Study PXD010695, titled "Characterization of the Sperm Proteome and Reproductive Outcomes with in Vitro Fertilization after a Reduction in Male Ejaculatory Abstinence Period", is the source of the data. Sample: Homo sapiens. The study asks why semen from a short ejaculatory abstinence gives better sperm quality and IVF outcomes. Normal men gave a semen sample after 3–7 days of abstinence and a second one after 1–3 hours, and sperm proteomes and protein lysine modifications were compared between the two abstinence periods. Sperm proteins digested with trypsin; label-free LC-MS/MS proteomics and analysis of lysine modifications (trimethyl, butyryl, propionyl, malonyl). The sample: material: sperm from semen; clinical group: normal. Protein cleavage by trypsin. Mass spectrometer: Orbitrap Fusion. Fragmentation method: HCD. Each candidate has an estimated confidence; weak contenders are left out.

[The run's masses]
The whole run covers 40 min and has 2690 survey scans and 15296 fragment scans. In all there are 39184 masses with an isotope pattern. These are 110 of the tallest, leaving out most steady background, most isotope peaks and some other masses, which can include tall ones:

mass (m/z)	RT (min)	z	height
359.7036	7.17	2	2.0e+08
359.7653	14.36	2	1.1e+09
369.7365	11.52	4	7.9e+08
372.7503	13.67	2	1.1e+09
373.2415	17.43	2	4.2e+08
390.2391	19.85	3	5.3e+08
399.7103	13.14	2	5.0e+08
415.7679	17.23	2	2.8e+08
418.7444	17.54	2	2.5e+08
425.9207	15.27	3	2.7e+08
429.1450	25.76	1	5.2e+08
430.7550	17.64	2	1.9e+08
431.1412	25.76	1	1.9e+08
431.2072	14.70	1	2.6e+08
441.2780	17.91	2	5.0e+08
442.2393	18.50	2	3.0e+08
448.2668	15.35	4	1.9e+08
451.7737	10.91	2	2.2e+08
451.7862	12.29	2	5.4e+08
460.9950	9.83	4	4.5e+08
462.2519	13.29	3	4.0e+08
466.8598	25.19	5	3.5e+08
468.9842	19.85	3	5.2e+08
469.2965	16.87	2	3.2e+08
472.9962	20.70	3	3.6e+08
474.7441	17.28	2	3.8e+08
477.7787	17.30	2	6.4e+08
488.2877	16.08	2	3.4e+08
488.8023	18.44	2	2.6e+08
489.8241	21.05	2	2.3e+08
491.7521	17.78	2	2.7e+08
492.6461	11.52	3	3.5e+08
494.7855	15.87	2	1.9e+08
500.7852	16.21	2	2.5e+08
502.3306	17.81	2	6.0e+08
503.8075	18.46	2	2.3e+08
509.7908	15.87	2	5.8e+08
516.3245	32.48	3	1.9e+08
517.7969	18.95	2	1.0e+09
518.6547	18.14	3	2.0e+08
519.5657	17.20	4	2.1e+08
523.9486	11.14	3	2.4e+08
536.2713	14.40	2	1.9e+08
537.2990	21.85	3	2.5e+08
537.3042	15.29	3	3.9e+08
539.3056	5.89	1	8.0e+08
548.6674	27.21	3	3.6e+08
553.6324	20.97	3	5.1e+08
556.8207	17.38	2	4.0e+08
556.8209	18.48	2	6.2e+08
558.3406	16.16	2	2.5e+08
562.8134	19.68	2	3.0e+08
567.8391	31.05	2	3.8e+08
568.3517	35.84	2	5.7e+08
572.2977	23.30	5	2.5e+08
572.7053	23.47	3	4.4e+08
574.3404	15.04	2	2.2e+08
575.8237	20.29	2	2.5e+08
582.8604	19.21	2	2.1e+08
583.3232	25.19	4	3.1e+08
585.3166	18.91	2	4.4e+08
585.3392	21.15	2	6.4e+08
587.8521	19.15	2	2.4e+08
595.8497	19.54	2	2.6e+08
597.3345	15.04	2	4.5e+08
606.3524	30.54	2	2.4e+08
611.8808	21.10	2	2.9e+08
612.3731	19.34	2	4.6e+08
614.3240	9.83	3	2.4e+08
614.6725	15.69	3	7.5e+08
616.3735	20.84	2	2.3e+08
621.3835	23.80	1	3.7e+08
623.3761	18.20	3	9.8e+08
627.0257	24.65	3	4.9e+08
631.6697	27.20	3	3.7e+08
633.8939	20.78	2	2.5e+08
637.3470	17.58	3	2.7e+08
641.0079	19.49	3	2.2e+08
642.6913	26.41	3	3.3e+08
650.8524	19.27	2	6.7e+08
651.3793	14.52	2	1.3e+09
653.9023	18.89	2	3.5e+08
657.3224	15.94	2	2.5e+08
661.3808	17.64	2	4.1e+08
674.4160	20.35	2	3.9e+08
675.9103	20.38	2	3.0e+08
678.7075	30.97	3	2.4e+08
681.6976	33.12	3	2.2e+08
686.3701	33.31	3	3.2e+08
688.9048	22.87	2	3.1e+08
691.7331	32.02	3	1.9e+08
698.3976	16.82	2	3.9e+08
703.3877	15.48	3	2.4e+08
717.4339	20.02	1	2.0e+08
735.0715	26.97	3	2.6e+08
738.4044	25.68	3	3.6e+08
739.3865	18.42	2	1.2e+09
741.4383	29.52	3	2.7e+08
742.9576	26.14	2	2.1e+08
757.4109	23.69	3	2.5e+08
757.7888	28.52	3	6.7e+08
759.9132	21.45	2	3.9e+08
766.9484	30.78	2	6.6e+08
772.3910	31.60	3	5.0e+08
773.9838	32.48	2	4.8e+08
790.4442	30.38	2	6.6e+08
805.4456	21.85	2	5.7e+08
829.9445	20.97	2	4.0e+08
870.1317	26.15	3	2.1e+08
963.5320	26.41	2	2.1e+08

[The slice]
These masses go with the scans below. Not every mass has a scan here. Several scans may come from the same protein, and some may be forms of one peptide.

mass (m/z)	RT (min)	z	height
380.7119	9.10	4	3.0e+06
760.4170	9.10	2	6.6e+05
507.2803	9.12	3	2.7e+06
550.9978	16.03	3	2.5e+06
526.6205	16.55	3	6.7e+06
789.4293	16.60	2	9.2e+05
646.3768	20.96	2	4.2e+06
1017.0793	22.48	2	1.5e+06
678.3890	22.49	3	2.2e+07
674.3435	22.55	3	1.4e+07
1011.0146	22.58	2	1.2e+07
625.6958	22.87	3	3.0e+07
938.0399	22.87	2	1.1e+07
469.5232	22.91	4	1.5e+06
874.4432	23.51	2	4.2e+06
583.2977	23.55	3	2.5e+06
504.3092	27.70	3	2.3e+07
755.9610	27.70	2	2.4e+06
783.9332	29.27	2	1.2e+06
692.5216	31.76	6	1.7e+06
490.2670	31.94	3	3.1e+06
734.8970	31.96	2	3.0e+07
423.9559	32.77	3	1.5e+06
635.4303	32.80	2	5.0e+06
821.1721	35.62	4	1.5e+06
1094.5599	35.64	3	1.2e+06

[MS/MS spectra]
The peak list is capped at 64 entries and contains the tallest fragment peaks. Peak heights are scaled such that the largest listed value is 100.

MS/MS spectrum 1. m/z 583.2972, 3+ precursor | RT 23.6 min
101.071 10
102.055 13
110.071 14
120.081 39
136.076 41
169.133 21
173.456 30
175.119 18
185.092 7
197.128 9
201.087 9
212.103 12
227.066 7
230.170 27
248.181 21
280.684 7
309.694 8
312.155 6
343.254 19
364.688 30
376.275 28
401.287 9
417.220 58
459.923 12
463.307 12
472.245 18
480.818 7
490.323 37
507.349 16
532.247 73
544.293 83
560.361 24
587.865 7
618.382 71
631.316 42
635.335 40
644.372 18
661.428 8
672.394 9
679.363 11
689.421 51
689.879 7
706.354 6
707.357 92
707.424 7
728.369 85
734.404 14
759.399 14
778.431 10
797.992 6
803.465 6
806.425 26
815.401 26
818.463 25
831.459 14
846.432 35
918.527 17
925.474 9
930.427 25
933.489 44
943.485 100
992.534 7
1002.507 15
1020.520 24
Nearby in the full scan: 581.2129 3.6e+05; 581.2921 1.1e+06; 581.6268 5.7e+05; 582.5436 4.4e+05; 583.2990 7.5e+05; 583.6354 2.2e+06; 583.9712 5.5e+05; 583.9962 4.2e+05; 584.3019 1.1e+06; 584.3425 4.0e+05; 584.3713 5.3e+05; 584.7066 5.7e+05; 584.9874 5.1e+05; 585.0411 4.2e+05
Identified fragments:
101.07	Q immonium
102.06	E immonium
120.08	F immonium
169.13	internal PV-CO
175.12	y1
185.09	internal SP
197.13	internal PV
201.09	internal AE
230.17	tag ion
312.16	internal PVD
343.25	b1
364.69	y7++
417.22	y4
490.32	b2
532.25	y5
618.38	b3
631.32	y6
661.43	a4
672.39	b4-NH3
689.42	b4
728.37	y7
815.40	y8
818.46	b5
930.43	y9
933.49	b6
1002.51	b7-H2O
1020.52	b7
Rank 1: [TMT6plex]-LFQAEDSPVDGQGR
Estimated probability: 0.99
Protein: Importin-13 (IPO13, O94829)
Apparently also in the isolation window: [TMT6plex]-QADYVPSDQDLLR [z=3] - y3 401.29, b3 544.29, y5 644.37, b4 707.36, y6 759.40, b5 806.43, y7 846.43, y8 943.49

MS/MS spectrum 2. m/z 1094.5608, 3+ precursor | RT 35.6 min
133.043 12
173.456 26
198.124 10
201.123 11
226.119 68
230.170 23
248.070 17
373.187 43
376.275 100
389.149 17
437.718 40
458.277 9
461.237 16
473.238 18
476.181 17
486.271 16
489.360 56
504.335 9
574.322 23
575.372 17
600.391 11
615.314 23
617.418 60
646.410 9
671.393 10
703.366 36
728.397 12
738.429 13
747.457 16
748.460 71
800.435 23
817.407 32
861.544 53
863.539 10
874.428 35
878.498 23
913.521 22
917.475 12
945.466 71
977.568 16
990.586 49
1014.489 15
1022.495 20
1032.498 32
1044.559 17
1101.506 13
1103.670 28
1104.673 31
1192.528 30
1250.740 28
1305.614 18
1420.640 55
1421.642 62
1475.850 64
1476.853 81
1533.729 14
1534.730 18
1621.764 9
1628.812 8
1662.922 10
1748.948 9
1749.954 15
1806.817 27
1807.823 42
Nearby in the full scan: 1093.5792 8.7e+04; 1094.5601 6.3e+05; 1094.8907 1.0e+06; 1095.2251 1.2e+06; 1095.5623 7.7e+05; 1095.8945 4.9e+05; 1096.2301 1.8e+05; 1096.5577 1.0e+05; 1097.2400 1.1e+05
Identified fragments:
133.04	C(cam) immonium
198.12	internal PQ-CO
201.12	internal IS
226.12	internal PQ
230.17	tag ion
248.07	internal SC[Carbamidomethyl]
373.19	internal PQF
376.28	y1
389.15	internal C[Carbamidomethyl]ID
461.24	b2
476.18	internal SC[Carbamidomethyl]ID
486.27	internal PQFL
489.36	y2
574.32	b3
600.39	y3-NH3
615.31	internal PQFLE
617.42	y3
703.37	b4
728.40	internal PQFLEL
738.43	y10++
748.46	y4
817.41	b5
861.54	y5
874.43	b6
917.48	a7
945.47	b7
990.59	y6
1014.49	b8-H2O
1032.50	b8
1103.67	y7
1104.67	y7 M+1
1192.53	b9
1250.74	y8
1305.61	b10
1420.64	b11
1421.64	b11 M+1
1475.85	y10
1476.85	y10 M+1
1533.73	b12
1534.73	b12 M+1
1748.95	y13
1749.95	y13 M+1
1806.82	b15
1807.82	b15 M+1
Rank 1: [TMT6plex]-AC[Carbamidomethyl]IENGASC[Carbamidomethyl]IDISGEPQFLELMQLK[TMT6plex]
Estimated probability: 0.99
Protein: Saccharopine dehydrogenase-like oxidoreductase (SCCPDH, Q8NBX0)

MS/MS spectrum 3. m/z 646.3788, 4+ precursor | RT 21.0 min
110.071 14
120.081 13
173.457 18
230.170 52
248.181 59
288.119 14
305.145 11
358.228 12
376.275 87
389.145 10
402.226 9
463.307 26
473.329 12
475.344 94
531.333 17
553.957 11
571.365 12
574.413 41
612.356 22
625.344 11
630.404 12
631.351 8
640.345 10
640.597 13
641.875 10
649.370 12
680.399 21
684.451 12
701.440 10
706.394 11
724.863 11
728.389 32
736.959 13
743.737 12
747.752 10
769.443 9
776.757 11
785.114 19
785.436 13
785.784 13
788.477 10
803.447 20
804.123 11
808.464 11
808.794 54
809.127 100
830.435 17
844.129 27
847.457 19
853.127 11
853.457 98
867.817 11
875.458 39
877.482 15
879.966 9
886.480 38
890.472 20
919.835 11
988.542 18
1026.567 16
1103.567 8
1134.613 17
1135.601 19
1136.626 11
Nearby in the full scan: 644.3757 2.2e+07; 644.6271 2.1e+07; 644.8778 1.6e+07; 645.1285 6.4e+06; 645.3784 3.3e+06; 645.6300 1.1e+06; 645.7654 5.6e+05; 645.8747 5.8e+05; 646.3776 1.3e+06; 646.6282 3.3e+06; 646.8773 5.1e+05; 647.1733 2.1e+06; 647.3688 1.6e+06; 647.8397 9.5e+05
Identified fragments: no assignments
Rank 1: none found

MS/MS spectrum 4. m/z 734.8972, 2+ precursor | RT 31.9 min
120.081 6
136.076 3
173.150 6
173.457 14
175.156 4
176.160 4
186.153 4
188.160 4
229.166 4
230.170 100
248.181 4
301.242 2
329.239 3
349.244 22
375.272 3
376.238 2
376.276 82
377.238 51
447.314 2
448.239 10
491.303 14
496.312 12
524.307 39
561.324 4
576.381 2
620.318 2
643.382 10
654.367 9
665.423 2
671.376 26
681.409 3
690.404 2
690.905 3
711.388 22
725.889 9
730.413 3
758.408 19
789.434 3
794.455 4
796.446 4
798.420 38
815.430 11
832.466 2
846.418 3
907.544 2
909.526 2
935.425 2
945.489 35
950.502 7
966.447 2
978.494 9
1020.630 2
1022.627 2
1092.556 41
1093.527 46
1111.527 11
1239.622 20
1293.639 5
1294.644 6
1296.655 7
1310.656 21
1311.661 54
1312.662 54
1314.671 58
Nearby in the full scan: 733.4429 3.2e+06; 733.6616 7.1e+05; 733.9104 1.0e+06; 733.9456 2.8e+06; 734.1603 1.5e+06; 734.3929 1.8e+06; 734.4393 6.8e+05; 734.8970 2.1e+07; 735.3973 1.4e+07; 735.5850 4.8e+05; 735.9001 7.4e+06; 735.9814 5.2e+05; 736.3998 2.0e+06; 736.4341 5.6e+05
Identified fragments:
120.08	F immonium
136.08	Y immonium
230.17	tag ion
349.24	a1
376.28	y1
377.24	b1
491.30	y2
496.31	a2
524.31	b2
643.38	a3
654.37	y3
671.38	b3
711.39	y4
725.89	p-H2O++
730.41	a4
758.41	b4
798.42	y5
815.43	b5
945.49	y6
950.50	a6
978.49	b6
1092.56	y7
1093.53	b7
Rank 1: [TMT6plex]-FFFSGYDK[TMT6plex]
Estimated probability: 0.99
Protein: Carbonic anhydrase 4 (CA4, P22748)

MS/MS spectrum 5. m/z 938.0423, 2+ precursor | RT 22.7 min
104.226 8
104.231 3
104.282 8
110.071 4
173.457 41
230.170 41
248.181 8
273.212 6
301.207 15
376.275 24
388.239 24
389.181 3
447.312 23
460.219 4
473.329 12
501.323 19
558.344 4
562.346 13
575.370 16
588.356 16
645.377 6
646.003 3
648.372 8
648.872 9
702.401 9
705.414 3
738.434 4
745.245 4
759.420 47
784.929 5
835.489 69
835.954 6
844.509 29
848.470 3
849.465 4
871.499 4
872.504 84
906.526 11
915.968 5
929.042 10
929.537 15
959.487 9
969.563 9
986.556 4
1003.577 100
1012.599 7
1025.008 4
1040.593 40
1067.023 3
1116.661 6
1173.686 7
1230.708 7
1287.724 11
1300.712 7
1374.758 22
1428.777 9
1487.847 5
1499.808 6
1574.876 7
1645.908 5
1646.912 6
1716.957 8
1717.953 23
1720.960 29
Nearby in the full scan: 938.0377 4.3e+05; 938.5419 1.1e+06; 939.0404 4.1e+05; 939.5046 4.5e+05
Identified fragments:
230.17	tag ion
273.21	a1
301.21	b1
376.28	y1
388.24	b2
389.18	internal PYQ
447.31	y2
460.22	internal APYQ
473.33	a3
501.32	b3
558.34	y3-NH3
575.37	y3
588.36	b4
645.38	b5
702.40	b6
738.43	y4
759.42	b7
835.49	y5
844.51	a8
872.50	b8
906.53	y6
929.04	p-H2O++
929.54	p-NH3++
969.56	b9
986.56	y7-NH3
1003.58	y7
1012.60	a10
1040.59	b10
1116.66	y8
1173.69	y9
1230.71	y10
1287.72	y11
1300.71	b12
1374.76	y12
1428.78	b13
1487.85	y13
1499.81	b14
1574.88	y14
Rank 1: [TMT6plex]-ASISGGGLPAPYQAK[TMT6plex]
Estimated probability: 0.99
Protein: Carbonic anhydrase 4 (CA4, P22748)

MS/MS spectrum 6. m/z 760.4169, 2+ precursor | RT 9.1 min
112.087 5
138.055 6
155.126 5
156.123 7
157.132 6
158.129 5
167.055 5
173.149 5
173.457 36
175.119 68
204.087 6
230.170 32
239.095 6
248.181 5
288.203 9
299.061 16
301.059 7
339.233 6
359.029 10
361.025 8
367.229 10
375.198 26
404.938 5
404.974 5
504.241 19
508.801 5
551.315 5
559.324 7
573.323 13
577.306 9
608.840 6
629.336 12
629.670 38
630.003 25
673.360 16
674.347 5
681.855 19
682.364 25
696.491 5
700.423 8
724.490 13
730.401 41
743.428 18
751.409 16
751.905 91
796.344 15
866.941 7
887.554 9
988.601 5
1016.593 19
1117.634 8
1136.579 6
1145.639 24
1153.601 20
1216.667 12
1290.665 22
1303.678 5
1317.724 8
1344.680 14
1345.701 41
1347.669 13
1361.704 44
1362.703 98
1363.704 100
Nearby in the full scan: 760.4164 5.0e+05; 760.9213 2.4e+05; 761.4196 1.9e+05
Identified fragments:
112.09	R-NH3 immonium
175.12	y1
230.17	tag ion
339.23	a1
367.23	b1
375.20	y3
504.24	y4
508.80	b4++
573.32	b5++
577.31	y7++
608.84	b6++
673.36	b7++
696.49	a2
724.49	b2
751.41	p-H2O++
751.91	p-NH3++
796.34	y6
887.55	b3
988.60	a4
1016.59	b4
1117.63	a5
1136.58	y7-NH3
1145.64	b5
1153.60	y7
1216.67	b6
1317.72	a7
1345.70	b7
Rank 1: [TMT6plex]-HK[TMT6plex]YEEAER
Estimated probability: 0.99
Protein: Isoform 2 of Elongation factor 1-delta (EEF1D, P29692-2)

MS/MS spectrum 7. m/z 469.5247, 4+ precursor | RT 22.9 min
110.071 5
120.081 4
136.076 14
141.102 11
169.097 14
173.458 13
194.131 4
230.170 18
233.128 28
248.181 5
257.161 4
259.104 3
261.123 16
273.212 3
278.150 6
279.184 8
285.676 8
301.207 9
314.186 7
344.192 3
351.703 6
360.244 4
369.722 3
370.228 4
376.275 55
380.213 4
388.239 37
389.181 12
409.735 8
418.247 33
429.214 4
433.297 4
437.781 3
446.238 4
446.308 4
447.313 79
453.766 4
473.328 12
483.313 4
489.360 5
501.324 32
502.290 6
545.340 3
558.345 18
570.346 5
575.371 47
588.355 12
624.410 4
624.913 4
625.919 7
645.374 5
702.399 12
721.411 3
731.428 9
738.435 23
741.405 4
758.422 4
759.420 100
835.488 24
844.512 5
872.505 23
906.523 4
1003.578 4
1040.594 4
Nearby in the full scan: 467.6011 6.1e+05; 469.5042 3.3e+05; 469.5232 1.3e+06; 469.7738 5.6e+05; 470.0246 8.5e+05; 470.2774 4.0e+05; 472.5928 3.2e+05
The same neutral mass as scan 5, at another charge and at about the same time. Shared peaks include scan 5's b10, y1, y2, y3, y4, y5, y6 and y7.
Identified fragments:
136.08	Y immonium
141.10	internal PA-CO
169.10	internal PA
230.17	tag ion
233.13	internal PY-CO
259.10	internal SGGG
261.12	internal PY
273.21	a1
301.21	b1
360.24	a2
369.72	y4++
370.23	b2-H2O
376.28	y1
388.24	b2
389.18	internal PYQ
409.74	y5-NH3++
418.25	y5++
429.21	internal PAPY
447.31	y2
453.77	y6++
473.33	a3
483.31	b3-H2O
501.32	b3
502.29	y7++
558.35	y3-NH3
570.35	b4-H2O
575.37	y3
588.36	b4
645.37	b5
702.40	b6
721.41	y4-NH3
731.43	a7
738.44	y4
741.41	b7-H2O
759.42	b7
835.49	y5
844.51	a8
872.51	b8
906.52	y6
1003.58	y7
1040.59	b10
Rank 1: [TMT6plex]-ASISGGGLPAPYQAK[TMT6plex]
Estimated probability: 0.99
Protein: Carbonic anhydrase 4 (CA4, P22748)

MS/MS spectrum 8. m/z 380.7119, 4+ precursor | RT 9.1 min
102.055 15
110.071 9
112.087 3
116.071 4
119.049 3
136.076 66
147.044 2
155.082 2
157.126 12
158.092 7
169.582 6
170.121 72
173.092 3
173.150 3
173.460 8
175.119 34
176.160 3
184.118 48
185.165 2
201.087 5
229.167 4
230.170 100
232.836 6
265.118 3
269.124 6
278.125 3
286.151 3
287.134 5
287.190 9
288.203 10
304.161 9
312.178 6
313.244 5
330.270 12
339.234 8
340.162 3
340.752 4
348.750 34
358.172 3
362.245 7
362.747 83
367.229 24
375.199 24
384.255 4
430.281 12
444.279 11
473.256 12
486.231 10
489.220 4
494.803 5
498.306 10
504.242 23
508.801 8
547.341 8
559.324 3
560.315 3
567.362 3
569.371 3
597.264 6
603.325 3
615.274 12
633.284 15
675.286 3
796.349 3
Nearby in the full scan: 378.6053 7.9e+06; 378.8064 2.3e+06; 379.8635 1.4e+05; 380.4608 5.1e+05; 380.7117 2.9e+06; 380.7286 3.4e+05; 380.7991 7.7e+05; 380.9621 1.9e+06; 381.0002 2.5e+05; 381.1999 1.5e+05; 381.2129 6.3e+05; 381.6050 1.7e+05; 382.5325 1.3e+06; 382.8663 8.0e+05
The same neutral mass as scan 6, in a different charge state and at about the same time. Shared peaks include that scan's b1, b4++, y1, y3, y4 and y6.
Identified fragments:
102.06	E immonium
110.07	H immonium
112.09	R-NH3 immonium
136.08	Y immonium
158.09	y1-NH3
173.09	internal EA-CO
175.12	y1
184.12	b1++
201.09	internal EA
230.17	tag ion
286.15	y2-H2O
287.13	y2-NH3
304.16	y2
339.23	a1
358.17	y3-NH3
362.75	b2++
367.23	b1
375.20	y3
444.28	b3++
486.23	y4-H2O
504.24	y4
508.80	b4++
615.27	y5-H2O
633.28	y5
796.35	y6
Rank 1: [TMT6plex]-HK[TMT6plex]YEEAER
Estimated probability: 0.99
Protein: Isoform 2 of Elongation factor 1-delta (EEF1D, P29692-2)

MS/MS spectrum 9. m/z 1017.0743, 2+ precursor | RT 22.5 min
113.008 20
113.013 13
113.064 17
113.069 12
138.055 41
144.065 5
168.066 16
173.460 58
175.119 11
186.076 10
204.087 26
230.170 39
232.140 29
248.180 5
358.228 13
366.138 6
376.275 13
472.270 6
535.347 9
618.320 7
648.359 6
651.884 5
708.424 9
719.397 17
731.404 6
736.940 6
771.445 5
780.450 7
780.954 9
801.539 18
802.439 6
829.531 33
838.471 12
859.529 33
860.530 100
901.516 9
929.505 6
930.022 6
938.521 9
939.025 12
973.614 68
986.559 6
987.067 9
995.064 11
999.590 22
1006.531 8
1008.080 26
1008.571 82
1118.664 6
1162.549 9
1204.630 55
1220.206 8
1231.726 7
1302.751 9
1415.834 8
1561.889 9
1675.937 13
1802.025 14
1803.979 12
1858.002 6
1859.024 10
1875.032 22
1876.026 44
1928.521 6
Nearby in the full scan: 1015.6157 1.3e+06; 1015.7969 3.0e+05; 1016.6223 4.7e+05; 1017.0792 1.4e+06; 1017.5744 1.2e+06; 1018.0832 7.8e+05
Identified fragments:
175.12	y1
230.17	tag ion
232.14	y2
358.23	b1
472.27	b2
618.32	y6
651.88	b8++
708.42	b9++
731.40	y7
736.94	b10++
771.45	b11-H2O++
780.45	b11++
780.95	b11++ M+1
801.54	a3
802.44	y8
829.53	b3
838.47	y14++
901.52	b13++
930.02	b14++
1006.53	y10
1008.08	p-H2O++
1008.57	p-NH3++
1204.63	y12
1231.73	b7
1302.75	b8
1415.83	b9
1561.89	y13
1675.94	y14
1802.03	b13
1859.02	b14
Rank 1: [TMT6plex]-QNK[TMT6plex]PTGFALGSIEGR
Estimated probability: 0.90
Protein: mRNA export factor RAE1 (RAE1, P78406)

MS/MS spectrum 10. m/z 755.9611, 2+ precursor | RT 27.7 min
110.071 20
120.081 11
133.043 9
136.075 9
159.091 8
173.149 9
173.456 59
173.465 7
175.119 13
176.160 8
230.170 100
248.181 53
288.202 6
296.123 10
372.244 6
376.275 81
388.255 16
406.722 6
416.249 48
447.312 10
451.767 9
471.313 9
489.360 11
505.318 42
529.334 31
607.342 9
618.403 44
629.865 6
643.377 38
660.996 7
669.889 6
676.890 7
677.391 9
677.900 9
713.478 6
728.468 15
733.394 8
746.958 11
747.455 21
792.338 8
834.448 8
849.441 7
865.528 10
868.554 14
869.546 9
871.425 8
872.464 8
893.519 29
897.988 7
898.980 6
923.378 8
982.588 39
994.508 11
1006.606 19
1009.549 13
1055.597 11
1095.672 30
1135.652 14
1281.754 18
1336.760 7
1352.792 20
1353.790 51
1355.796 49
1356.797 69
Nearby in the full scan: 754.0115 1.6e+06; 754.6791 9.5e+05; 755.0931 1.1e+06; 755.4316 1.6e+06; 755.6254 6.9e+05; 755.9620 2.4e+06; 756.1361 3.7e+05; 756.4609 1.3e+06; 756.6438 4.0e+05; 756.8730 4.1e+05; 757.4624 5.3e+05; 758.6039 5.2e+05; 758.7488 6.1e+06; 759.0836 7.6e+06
Identified fragments:
110.07	H immonium
159.09	W immonium
230.17	tag ion
376.28	y1
388.26	a1
416.25	b1
505.32	y2
529.33	b2
618.40	y3
643.38	b3
746.96	p-H2O++
747.46	p-NH3++
865.53	a5
868.55	y5
893.52	b5
982.59	y6
1006.61	b6
1095.67	y7
1135.65	b7
Rank 1: [TMT6plex]-WINLHLEK[TMT6plex]
Estimated probability: 0.99
Protein: Calmin (CLMN, Q96JQ2)

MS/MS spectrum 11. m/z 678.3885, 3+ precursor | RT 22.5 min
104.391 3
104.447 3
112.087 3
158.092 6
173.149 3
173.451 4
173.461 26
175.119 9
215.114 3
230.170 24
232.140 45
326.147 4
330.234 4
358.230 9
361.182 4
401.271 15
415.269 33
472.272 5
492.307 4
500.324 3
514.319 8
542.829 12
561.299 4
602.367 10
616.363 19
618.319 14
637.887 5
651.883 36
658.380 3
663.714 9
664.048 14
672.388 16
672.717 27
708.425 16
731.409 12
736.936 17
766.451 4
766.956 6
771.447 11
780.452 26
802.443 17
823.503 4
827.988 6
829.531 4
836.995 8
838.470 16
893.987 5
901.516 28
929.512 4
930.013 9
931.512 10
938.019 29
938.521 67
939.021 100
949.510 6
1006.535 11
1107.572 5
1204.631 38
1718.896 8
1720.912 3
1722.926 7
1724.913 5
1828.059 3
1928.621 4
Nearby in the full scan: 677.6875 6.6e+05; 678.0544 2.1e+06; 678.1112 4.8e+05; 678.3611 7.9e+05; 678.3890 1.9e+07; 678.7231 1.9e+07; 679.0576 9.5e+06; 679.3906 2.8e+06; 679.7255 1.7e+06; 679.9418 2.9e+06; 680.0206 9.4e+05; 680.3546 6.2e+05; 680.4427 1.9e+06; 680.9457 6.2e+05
The same neutral mass as scan 9, at another charge and at about the same time. Recurring here: that scan's y1, y2, y6, y7, y8, y10, y12 and y14++.
Identified fragments:
112.09	R-NH3 immonium
158.09	y1-NH3
175.12	y1
215.11	y2-NH3
230.17	tag ion
232.14	y2
330.23	a1
358.23	b1
361.18	y3
415.27	b3++
472.27	b2
514.32	b5++
542.83	b6++
561.30	y5
616.36	b7++
618.32	y6
651.88	b8++
672.39	p-H2O+++
672.72	p-NH3+++
708.43	b9++
731.41	y7
736.94	b10++
771.45	b11-H2O++
780.45	b11++
802.44	y8
827.99	b12-H2O++
829.53	b3
837.00	b12++
838.47	y14++
901.52	b13++
949.51	y9
1006.54	y10
1107.57	y11
1204.63	y12
Rank 1: [TMT6plex]-QNK[TMT6plex]PTGFALGSIEGR
Estimated probability: 0.99
Protein: mRNA export factor RAE1 (RAE1, P78406)

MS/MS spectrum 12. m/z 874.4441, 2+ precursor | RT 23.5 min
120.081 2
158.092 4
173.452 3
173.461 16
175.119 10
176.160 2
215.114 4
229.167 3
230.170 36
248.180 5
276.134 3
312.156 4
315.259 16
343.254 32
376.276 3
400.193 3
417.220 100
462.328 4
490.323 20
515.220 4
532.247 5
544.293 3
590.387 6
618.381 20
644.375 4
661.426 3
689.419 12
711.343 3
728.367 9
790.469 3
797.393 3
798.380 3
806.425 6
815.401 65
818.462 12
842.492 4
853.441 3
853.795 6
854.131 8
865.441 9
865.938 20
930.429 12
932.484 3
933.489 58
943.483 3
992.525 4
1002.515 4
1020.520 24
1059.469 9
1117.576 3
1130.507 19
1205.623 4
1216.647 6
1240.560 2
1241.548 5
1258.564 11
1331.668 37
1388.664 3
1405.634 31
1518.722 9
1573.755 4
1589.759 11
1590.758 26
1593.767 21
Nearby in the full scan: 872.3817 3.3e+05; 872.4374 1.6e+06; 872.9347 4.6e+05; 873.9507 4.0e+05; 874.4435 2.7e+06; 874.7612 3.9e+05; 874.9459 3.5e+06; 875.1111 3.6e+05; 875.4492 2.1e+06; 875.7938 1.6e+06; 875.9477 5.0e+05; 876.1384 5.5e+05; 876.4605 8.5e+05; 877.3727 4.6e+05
Same neutral mass as scan 1, at another charge and at about the same time. Recurring here: that scan's b6, b7, y1, y4, y5, y7, y8 and y9.
Identified fragments:
120.08	F immonium
158.09	y1-NH3
175.12	y1
215.11	y2-NH3
230.17	tag ion
276.13	internal FQ
312.16	internal PVD
315.26	a1
343.25	b1
400.19	y4-NH3
417.22	y4
462.33	a2
490.32	b2
515.22	y5-NH3
532.25	y5
590.39	a3
618.38	b3
661.43	a4
689.42	b4
711.34	y7-NH3
728.37	y7
790.47	a5
797.39	y8-H2O
798.38	y8-NH3
815.40	y8
818.46	b5
865.44	p-H2O++
865.94	p-NH3++
930.43	y9
933.49	b6
992.53	a7
1002.52	b7-H2O
1020.52	b7
1059.47	y10
1117.58	b8
1130.51	y11
1216.65	b9
1240.56	y12-H2O
1241.55	y12-NH3
1258.56	y12
1331.67	b10
1405.63	y13
Rank 1: [TMT6plex]-LFQAEDSPVDGQGR
Estimated probability: 0.99
Protein: Importin-13 (IPO13, O94829)

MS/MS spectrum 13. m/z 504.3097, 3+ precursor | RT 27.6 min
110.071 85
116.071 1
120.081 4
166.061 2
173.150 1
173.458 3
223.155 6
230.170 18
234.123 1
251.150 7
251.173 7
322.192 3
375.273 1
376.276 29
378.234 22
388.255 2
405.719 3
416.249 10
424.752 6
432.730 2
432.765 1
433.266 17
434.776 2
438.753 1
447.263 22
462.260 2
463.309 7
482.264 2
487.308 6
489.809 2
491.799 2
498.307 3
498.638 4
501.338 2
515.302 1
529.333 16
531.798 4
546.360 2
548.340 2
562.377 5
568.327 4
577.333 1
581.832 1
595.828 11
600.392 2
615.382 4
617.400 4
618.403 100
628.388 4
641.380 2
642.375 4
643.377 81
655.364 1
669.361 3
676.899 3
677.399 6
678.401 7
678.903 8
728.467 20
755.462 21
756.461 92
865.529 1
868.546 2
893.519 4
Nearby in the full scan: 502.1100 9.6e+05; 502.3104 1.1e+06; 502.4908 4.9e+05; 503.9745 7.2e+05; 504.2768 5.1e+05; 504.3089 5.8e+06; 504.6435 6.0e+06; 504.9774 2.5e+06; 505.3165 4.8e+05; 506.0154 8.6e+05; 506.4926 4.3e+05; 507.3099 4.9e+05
The same neutral mass as scan 10, at another charge and at about the same time. Shared peaks include scan 10's b1, b2, b3, b5, y1, y3 and y5.
Identified fragments:
110.07	H immonium
223.16	internal LH-CO
230.17	tag ion
251.15	internal LH
376.28	y1
378.23	y4++
388.26	a1
416.25	b1
434.78	y5++
438.75	b5-NH3++
447.26	b5++
487.31	y2-H2O
491.80	y6++
498.31	p-H2O+++
498.64	p-NH3+++
501.34	a2
529.33	b2
548.34	y7++
568.33	b7++
600.39	y3-H2O
615.38	a3
618.40	y3
643.38	b3
728.47	a4
755.46	y4
756.46	b4
865.53	a5
868.55	y5
893.52	b5
Rank 1: [TMT6plex]-WINLHLEK[TMT6plex]
Estimated probability: 0.99
Protein: Calmin (CLMN, Q96JQ2)

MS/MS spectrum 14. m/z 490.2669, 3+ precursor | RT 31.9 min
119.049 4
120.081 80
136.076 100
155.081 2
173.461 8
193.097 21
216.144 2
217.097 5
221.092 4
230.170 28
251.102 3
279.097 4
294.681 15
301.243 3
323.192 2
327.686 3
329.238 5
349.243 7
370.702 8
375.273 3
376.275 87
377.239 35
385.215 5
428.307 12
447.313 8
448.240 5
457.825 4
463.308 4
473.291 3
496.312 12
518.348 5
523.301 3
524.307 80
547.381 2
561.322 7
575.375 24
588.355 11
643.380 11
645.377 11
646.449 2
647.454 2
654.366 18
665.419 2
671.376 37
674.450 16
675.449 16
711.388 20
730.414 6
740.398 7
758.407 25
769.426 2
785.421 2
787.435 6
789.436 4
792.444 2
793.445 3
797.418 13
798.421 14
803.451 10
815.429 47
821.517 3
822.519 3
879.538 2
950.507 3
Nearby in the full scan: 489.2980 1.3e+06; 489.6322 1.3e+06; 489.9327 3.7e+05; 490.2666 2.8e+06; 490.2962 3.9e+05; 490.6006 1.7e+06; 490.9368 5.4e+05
Same neutral mass as scan 4, at another charge and at about the same time. Shared peaks include scan 4's b2, b3, b4, b5, y1, y3, y4 and y5.
Identified fragments:
120.08	F immonium
136.08	Y immonium
193.10	internal GY-CO
221.09	internal GY
230.17	tag ion
251.10	internal YD-CO
279.10	internal YD
327.69	y3++
349.24	a1
376.28	y1
377.24	b1
473.29	y2-H2O
496.31	a2
524.31	b2
643.38	a3
654.37	y3
671.38	b3
711.39	y4
730.41	a4
740.40	b4-H2O
758.41	b4
787.44	a5
797.42	b5-H2O
798.42	y5
815.43	b5
Rank 1: [TMT6plex]-FFFSGYDK[TMT6plex]
Estimated probability: 0.99
Protein: Carbonic anhydrase 4 (CA4, P22748)
Apparently also in the isolation window: [TMT6plex]-VVFVFGPDK[TMT6plex] [z=3] - b2 428.31, b3 575.38, y3 588.36, y4 645.38, y5 792.44, b5 821.52

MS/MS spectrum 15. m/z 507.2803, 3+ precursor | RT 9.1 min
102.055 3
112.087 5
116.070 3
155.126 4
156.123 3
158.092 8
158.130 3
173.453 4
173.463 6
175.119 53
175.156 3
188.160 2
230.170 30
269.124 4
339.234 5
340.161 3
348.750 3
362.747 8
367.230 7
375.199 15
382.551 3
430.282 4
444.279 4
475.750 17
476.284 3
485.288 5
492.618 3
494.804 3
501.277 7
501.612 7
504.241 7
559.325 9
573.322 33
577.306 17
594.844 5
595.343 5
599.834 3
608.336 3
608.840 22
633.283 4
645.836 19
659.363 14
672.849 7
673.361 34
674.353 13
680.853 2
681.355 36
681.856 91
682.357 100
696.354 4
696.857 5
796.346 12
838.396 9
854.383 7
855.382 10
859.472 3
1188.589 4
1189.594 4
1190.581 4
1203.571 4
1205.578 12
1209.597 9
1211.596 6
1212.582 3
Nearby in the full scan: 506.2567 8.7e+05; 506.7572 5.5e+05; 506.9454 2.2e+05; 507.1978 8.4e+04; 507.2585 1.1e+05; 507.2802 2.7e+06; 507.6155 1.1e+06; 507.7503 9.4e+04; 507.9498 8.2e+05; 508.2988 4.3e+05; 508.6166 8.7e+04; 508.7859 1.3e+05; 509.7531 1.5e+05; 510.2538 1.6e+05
Same neutral mass as scan 6, at another charge and at about the same time. Recurring here: scan 6's b5++, b6++, b7++, y1, y3, y4, y6 and y7++.
Identified fragments:
102.06	E immonium
112.09	R-NH3 immonium
158.09	y1-NH3
175.12	y1
230.17	tag ion
339.23	a1
362.75	b2++
367.23	b1
375.20	y3
444.28	b3++
501.28	p-H2O+++
501.61	p-H2O+++ M+1
504.24	y4
573.32	b5++
577.31	y7++
599.83	b6-H2O++
608.84	b6++
633.28	y5
673.36	b7++
796.35	y6
Rank 1: [TMT6plex]-HK[TMT6plex]YEEAER
Estimated probability: 0.99
Protein: Isoform 2 of Elongation factor 1-delta (EEF1D, P29692-2)

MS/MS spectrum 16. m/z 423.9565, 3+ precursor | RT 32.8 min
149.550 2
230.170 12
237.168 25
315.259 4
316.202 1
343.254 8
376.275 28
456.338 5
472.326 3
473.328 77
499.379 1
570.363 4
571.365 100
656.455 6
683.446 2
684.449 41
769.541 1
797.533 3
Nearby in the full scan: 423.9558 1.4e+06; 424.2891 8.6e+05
Identified fragments:
230.17	tag ion
237.17	y2++
315.26	a1
343.25	b1
376.28	y1
456.34	b2
473.33	y2
571.37	b3
656.46	a4
684.45	b4
769.54	a5
797.53	b5
Rank 1: [TMT6plex]-IIDLLPK[TMT6plex]
Estimated probability: 0.50
Other contenders: [TMT6plex]-LLDLLPK[TMT6plex] (confidence 0.50)
These differ only by I and L, which have the same mass.
Protein: Carbonic anhydrase 4 (CA4, P22748) (or a close relative)

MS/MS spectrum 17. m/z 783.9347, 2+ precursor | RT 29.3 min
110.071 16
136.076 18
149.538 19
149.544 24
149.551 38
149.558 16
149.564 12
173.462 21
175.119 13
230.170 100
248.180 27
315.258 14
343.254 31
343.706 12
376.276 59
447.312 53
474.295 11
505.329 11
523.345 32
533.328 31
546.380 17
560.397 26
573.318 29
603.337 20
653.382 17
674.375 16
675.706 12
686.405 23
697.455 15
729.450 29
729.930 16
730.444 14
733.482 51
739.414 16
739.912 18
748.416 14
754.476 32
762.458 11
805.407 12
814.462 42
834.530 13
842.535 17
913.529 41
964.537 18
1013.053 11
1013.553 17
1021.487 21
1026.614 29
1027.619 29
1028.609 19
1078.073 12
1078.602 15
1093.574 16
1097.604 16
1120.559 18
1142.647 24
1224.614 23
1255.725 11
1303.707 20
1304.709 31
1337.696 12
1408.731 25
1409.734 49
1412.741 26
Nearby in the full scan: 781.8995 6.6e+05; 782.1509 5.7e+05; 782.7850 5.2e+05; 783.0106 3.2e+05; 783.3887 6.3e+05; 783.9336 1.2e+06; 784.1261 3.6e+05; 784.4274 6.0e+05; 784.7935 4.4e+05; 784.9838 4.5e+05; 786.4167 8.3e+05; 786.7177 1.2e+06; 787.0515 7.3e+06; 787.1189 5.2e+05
Identified fragments:
230.17	tag ion
315.26	a1
343.25	b1
447.31	y2
474.30	b2
546.38	y3
603.34	b3
674.38	b4
739.41	b9++
739.91	b9++ M+1
762.46	y5
805.41	b5
964.54	y7
1021.49	b7
1093.57	y8
1120.56	b8
1224.61	y9
Rank 1: [TMT6plex]-LMEAMSEVK[TMT6plex]A
Estimated probability: 0.99
Protein: Vacuolar protein sorting-associated protein 33B (VPS33B, Q9H267)

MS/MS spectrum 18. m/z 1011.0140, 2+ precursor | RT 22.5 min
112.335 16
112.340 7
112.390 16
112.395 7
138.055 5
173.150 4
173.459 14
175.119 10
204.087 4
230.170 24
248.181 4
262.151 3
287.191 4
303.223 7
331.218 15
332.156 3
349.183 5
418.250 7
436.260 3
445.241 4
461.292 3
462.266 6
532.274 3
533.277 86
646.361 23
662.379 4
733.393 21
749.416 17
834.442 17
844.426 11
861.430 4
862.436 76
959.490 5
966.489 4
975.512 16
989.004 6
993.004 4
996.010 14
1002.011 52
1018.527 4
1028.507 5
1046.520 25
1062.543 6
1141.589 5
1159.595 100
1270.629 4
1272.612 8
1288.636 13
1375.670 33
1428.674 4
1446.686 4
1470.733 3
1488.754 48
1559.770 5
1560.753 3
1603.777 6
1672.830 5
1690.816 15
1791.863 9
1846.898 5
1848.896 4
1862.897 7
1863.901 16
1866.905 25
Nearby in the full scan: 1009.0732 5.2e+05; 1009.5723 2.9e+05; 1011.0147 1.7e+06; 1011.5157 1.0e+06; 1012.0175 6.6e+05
Identified fragments:
175.12	y1
230.17	tag ion
262.15	y2
303.22	a1
331.22	b1
332.16	y3-NH3
349.18	y3
418.25	b2
445.24	y4-NH3
462.27	y4
533.28	b3
646.36	b4
662.38	y6
733.39	b5
749.42	y7
834.44	a6
844.43	b6-H2O
861.43	y8-NH3
862.44	b6
959.49	b7
975.51	y9
1002.01	p-H2O++
1018.53	a8
1028.51	b8-H2O
1046.52	b8
1062.54	y10
1141.59	y11-H2O
1159.60	y11
1270.63	y12-H2O
1272.61	b10
1288.64	y12
1375.67	y13
1428.67	b12-H2O
1446.69	b12
1470.73	y14-H2O
1488.75	y14
1559.77	b13
1603.78	y15
1690.82	y16
1846.90	b16
Rank 1: [TMT6plex]-TSDISEPSPESSILSSR
Estimated probability: 0.99
Protein: Calmin (CLMN, Q96JQ2)

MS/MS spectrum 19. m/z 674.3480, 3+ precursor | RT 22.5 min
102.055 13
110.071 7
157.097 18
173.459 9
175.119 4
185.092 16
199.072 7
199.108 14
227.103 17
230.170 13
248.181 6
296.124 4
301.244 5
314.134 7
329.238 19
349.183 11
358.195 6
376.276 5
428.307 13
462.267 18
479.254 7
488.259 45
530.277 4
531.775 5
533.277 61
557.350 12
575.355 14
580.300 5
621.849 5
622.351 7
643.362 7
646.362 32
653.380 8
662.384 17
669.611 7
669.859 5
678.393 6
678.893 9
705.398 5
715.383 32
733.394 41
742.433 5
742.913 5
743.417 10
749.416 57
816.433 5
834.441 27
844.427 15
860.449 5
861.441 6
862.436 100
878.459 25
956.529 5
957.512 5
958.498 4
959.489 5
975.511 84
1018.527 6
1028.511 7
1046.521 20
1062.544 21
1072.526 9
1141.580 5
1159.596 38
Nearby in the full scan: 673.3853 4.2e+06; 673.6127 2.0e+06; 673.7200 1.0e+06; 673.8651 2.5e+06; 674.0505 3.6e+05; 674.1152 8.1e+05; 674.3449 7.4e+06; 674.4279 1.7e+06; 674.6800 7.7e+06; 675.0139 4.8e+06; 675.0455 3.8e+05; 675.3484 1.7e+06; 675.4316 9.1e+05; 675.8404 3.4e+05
The same neutral mass as scan 18, in a different charge state and at about the same time. Recurring here: scan 18's y1, y3, y4, y6, y7, y9, y10 and y11.
Identified fragments:
102.06	E immonium
157.10	internal PS-CO
175.12	y1
185.09	internal PS
199.11	internal EP-CO
227.10	internal EP
230.17	tag ion
296.12	internal SEP-H2O
314.13	internal SEP
349.18	y3
462.27	y4
479.25	y9-H2O++
488.26	y9++
531.78	y10++
533.28	b3
575.36	y5
580.30	y11++
646.36	b4
662.38	y6
705.40	a5
715.38	b5-H2O
733.39	b5
749.42	y7
834.44	a6
844.43	b6-H2O
860.45	y8-H2O
862.44	b6
878.46	y8
959.49	b7
975.51	y9
1018.53	a8
1028.51	b8-H2O
1046.52	b8
1062.54	y10
1141.58	y11-H2O
1159.60	y11
Rank 1: [TMT6plex]-TSDISEPSPESSILSSR
Estimated probability: 0.99
Protein: Calmin (CLMN, Q96JQ2)

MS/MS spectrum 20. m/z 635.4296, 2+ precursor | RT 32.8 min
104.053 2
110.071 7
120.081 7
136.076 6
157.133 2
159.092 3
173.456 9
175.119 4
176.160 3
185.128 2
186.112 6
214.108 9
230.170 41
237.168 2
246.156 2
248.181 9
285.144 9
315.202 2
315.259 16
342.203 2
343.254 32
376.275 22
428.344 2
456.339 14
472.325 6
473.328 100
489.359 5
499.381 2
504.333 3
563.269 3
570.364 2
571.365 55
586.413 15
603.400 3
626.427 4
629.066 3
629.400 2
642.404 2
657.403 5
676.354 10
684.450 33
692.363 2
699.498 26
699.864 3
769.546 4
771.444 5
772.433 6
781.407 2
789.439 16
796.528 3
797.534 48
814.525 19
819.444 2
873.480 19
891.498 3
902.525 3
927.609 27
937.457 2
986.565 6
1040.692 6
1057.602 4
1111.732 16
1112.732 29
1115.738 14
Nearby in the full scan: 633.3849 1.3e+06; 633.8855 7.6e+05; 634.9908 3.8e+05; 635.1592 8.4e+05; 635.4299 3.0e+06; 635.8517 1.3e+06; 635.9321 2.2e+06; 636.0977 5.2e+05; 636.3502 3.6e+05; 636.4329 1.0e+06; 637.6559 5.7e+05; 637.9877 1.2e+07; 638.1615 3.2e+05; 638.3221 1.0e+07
Identified fragments:
230.17	tag ion
315.26	a1
342.20	internal IDL
343.25	b1
376.28	y1
428.34	a2
456.34	b2
473.33	y2
571.37	b3
586.41	y3
626.43	p-H2O++
684.45	b4
699.50	y4
797.53	b5
814.53	y5
927.61	y6
Rank 1: [TMT6plex]-IIDLLPK[TMT6plex]
Estimated probability: 0.50
Other contenders: [TMT6plex]-LLDLLPK[TMT6plex] (confidence 0.50)
These differ only by I and L, which have the same mass.
Protein: Carbonic anhydrase 4 (CA4, P22748) (or a close relative)

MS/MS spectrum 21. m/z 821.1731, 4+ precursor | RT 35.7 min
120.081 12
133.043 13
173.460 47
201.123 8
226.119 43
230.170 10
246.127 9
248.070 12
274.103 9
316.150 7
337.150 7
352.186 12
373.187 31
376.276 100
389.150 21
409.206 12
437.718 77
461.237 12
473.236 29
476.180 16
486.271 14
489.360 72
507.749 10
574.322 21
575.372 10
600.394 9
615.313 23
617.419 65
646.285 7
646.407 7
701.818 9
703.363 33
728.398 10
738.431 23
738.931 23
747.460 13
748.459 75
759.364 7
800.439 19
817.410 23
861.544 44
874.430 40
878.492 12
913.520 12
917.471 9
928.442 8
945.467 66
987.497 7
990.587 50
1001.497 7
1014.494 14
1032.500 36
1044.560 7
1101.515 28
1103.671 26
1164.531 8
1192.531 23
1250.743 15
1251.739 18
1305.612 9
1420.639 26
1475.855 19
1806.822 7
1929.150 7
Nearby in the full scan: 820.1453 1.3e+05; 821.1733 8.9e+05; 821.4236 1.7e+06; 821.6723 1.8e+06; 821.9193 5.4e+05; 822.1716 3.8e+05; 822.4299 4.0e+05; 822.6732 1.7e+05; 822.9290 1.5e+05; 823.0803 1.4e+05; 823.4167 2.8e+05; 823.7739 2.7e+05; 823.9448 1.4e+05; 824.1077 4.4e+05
Same neutral mass as scan 2, at another charge and at about the same time. The peaks in common include scan 2's y3, y4, y5, y6, y7, y8, y10 and y10++.
Identified fragments:
120.08	F immonium
133.04	C(cam) immonium
201.12	internal IS
226.12	internal PQ
230.17	tag ion
248.07	internal SC[Carbamidomethyl]
274.10	internal SGE
316.15	internal DIS
373.19	internal PQF
376.28	y1
389.15	internal C[Carbamidomethyl]ID
461.24	b2
476.18	internal SC[Carbamidomethyl]ID
486.27	internal PQFL
489.36	y2
574.32	b3
600.39	y3-NH3
615.31	internal PQFLE
617.42	y3
703.36	b4
728.40	internal PQFLEL
738.43	y10++
738.93	y10++ M+1
748.46	y4
817.41	b5
861.54	y5
874.43	b6
917.47	a7
928.44	b7-NH3
945.47	b7
990.59	y6
1014.49	b8-H2O
1032.50	b8
1103.67	y7
1164.53	a9
1192.53	b9
1250.74	y8
1251.74	y8 M+1
1305.61	b10
1420.64	b11
1475.86	y10
1806.82	b15
Rank 1: [TMT6plex]-AC[Carbamidomethyl]IENGASC[Carbamidomethyl]IDISGEPQFLELMQLK[TMT6plex]
Estimated probability: 0.99
Protein: Saccharopine dehydrogenase-like oxidoreductase (SCCPDH, Q8NBX0)

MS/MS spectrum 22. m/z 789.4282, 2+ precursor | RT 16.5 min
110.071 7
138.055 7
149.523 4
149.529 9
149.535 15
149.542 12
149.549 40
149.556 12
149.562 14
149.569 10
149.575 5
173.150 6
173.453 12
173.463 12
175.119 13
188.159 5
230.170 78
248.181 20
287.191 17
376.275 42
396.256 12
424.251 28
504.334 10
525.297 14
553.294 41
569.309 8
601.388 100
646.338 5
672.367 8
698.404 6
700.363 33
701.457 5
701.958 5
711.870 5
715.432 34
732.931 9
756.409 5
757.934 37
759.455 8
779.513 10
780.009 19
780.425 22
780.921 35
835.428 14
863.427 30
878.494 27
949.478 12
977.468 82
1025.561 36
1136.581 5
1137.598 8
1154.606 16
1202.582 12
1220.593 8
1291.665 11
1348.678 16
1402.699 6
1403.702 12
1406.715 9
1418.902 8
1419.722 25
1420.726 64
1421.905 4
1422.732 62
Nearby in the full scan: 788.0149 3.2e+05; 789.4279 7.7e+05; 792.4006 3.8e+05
Identified fragments:
110.07	H immonium
230.17	tag ion
287.19	b1
376.28	y1
396.26	a2
424.25	b2
504.33	y2
525.30	a3
553.29	b3
601.39	y3
646.34	y8++
672.37	a4
698.40	y4-NH3
700.36	b4
715.43	y4
780.43	p-H2O++
780.92	p-NH3++
835.43	a5
863.43	b5
878.49	y5
949.48	a6
977.47	b6
1025.56	y6
1154.61	y7
1202.58	b8
1291.67	y8
Rank 1: [TMT6plex]-GHEFYNPQK[TMT6plex]
Estimated probability: 0.99
Protein: mRNA export factor RAE1 (RAE1, P78406)

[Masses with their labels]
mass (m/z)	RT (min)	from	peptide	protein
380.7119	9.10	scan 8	[TMT6plex]-HK[TMT6plex]YEEAER	EEF1D
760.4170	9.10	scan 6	[TMT6plex]-HK[TMT6plex]YEEAER	EEF1D
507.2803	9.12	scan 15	[TMT6plex]-HK[TMT6plex]YEEAER	EEF1D
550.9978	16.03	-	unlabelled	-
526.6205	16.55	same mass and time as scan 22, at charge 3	[TMT6plex]-GHEFYNPQK[TMT6plex]	RAE1
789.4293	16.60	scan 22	[TMT6plex]-GHEFYNPQK[TMT6plex]	RAE1
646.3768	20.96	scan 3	unlabelled	-
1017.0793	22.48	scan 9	[TMT6plex]-QNK[TMT6plex]PTGFALGSIEGR	RAE1
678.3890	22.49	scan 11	[TMT6plex]-QNK[TMT6plex]PTGFALGSIEGR	RAE1
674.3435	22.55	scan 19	[TMT6plex]-TSDISEPSPESSILSSR	CLMN
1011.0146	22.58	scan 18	[TMT6plex]-TSDISEPSPESSILSSR	CLMN
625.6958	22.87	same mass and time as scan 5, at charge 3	[TMT6plex]-ASISGGGLPAPYQAK[TMT6plex]	CA4
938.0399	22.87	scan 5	[TMT6plex]-ASISGGGLPAPYQAK[TMT6plex]	CA4
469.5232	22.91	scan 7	[TMT6plex]-ASISGGGLPAPYQAK[TMT6plex]	CA4
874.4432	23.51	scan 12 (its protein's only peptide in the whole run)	[TMT6plex]-LFQAEDSPVDGQGR	IPO13 (rests on one peptide)
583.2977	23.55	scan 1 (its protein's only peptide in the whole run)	[TMT6plex]-LFQAEDSPVDGQGR	IPO13 (rests on one peptide)
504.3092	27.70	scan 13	[TMT6plex]-WINLHLEK[TMT6plex]	CLMN
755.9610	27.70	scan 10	[TMT6plex]-WINLHLEK[TMT6plex]	CLMN
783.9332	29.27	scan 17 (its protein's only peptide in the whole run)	[TMT6plex]-LMEAMSEVK[TMT6plex]A	VPS33B (rests on one peptide)
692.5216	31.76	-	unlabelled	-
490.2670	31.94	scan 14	[TMT6plex]-FFFSGYDK[TMT6plex]	CA4
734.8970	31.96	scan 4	[TMT6plex]-FFFSGYDK[TMT6plex]	CA4
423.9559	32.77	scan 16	[TMT6plex]-IIDLLPK[TMT6plex] (I or L uncertain)	CA4 (or a close relative)
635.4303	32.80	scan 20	[TMT6plex]-IIDLLPK[TMT6plex] (I or L uncertain)	CA4 (or a close relative)
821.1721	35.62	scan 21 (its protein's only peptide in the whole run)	[TMT6plex]-AC[Carbamidomethyl]IENGASC[Carbamidomethyl]IDISGEPQFLELMQLK[TMT6plex]	SCCPDH (rests on one peptide)
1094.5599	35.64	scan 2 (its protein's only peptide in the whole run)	[TMT6plex]-AC[Carbamidomethyl]IENGASC[Carbamidomethyl]IDISGEPQFLELMQLK[TMT6plex]	SCCPDH (rests on one peptide)

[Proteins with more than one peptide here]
- Scans 4, 5, 7, 14, 16 and 20: 3 peptides of Carbonic anhydrase 4 (CA4, P22748). These scans cover residues 70-77, 98-112 and 204-210 of its 312 residues. 1 of the peptides could also come from a close relative.
- Scans 9, 11 and 22: 2 peptides of mRNA export factor RAE1 (RAE1, P78406). These scans cover residues 225-239 and 341-349 of its 368 residues.
- Scans 10, 13, 18 and 19: 2 peptides of Calmin (CLMN, Q96JQ2). These scans cover residues 41-48 and 395-411 of its 1002 residues.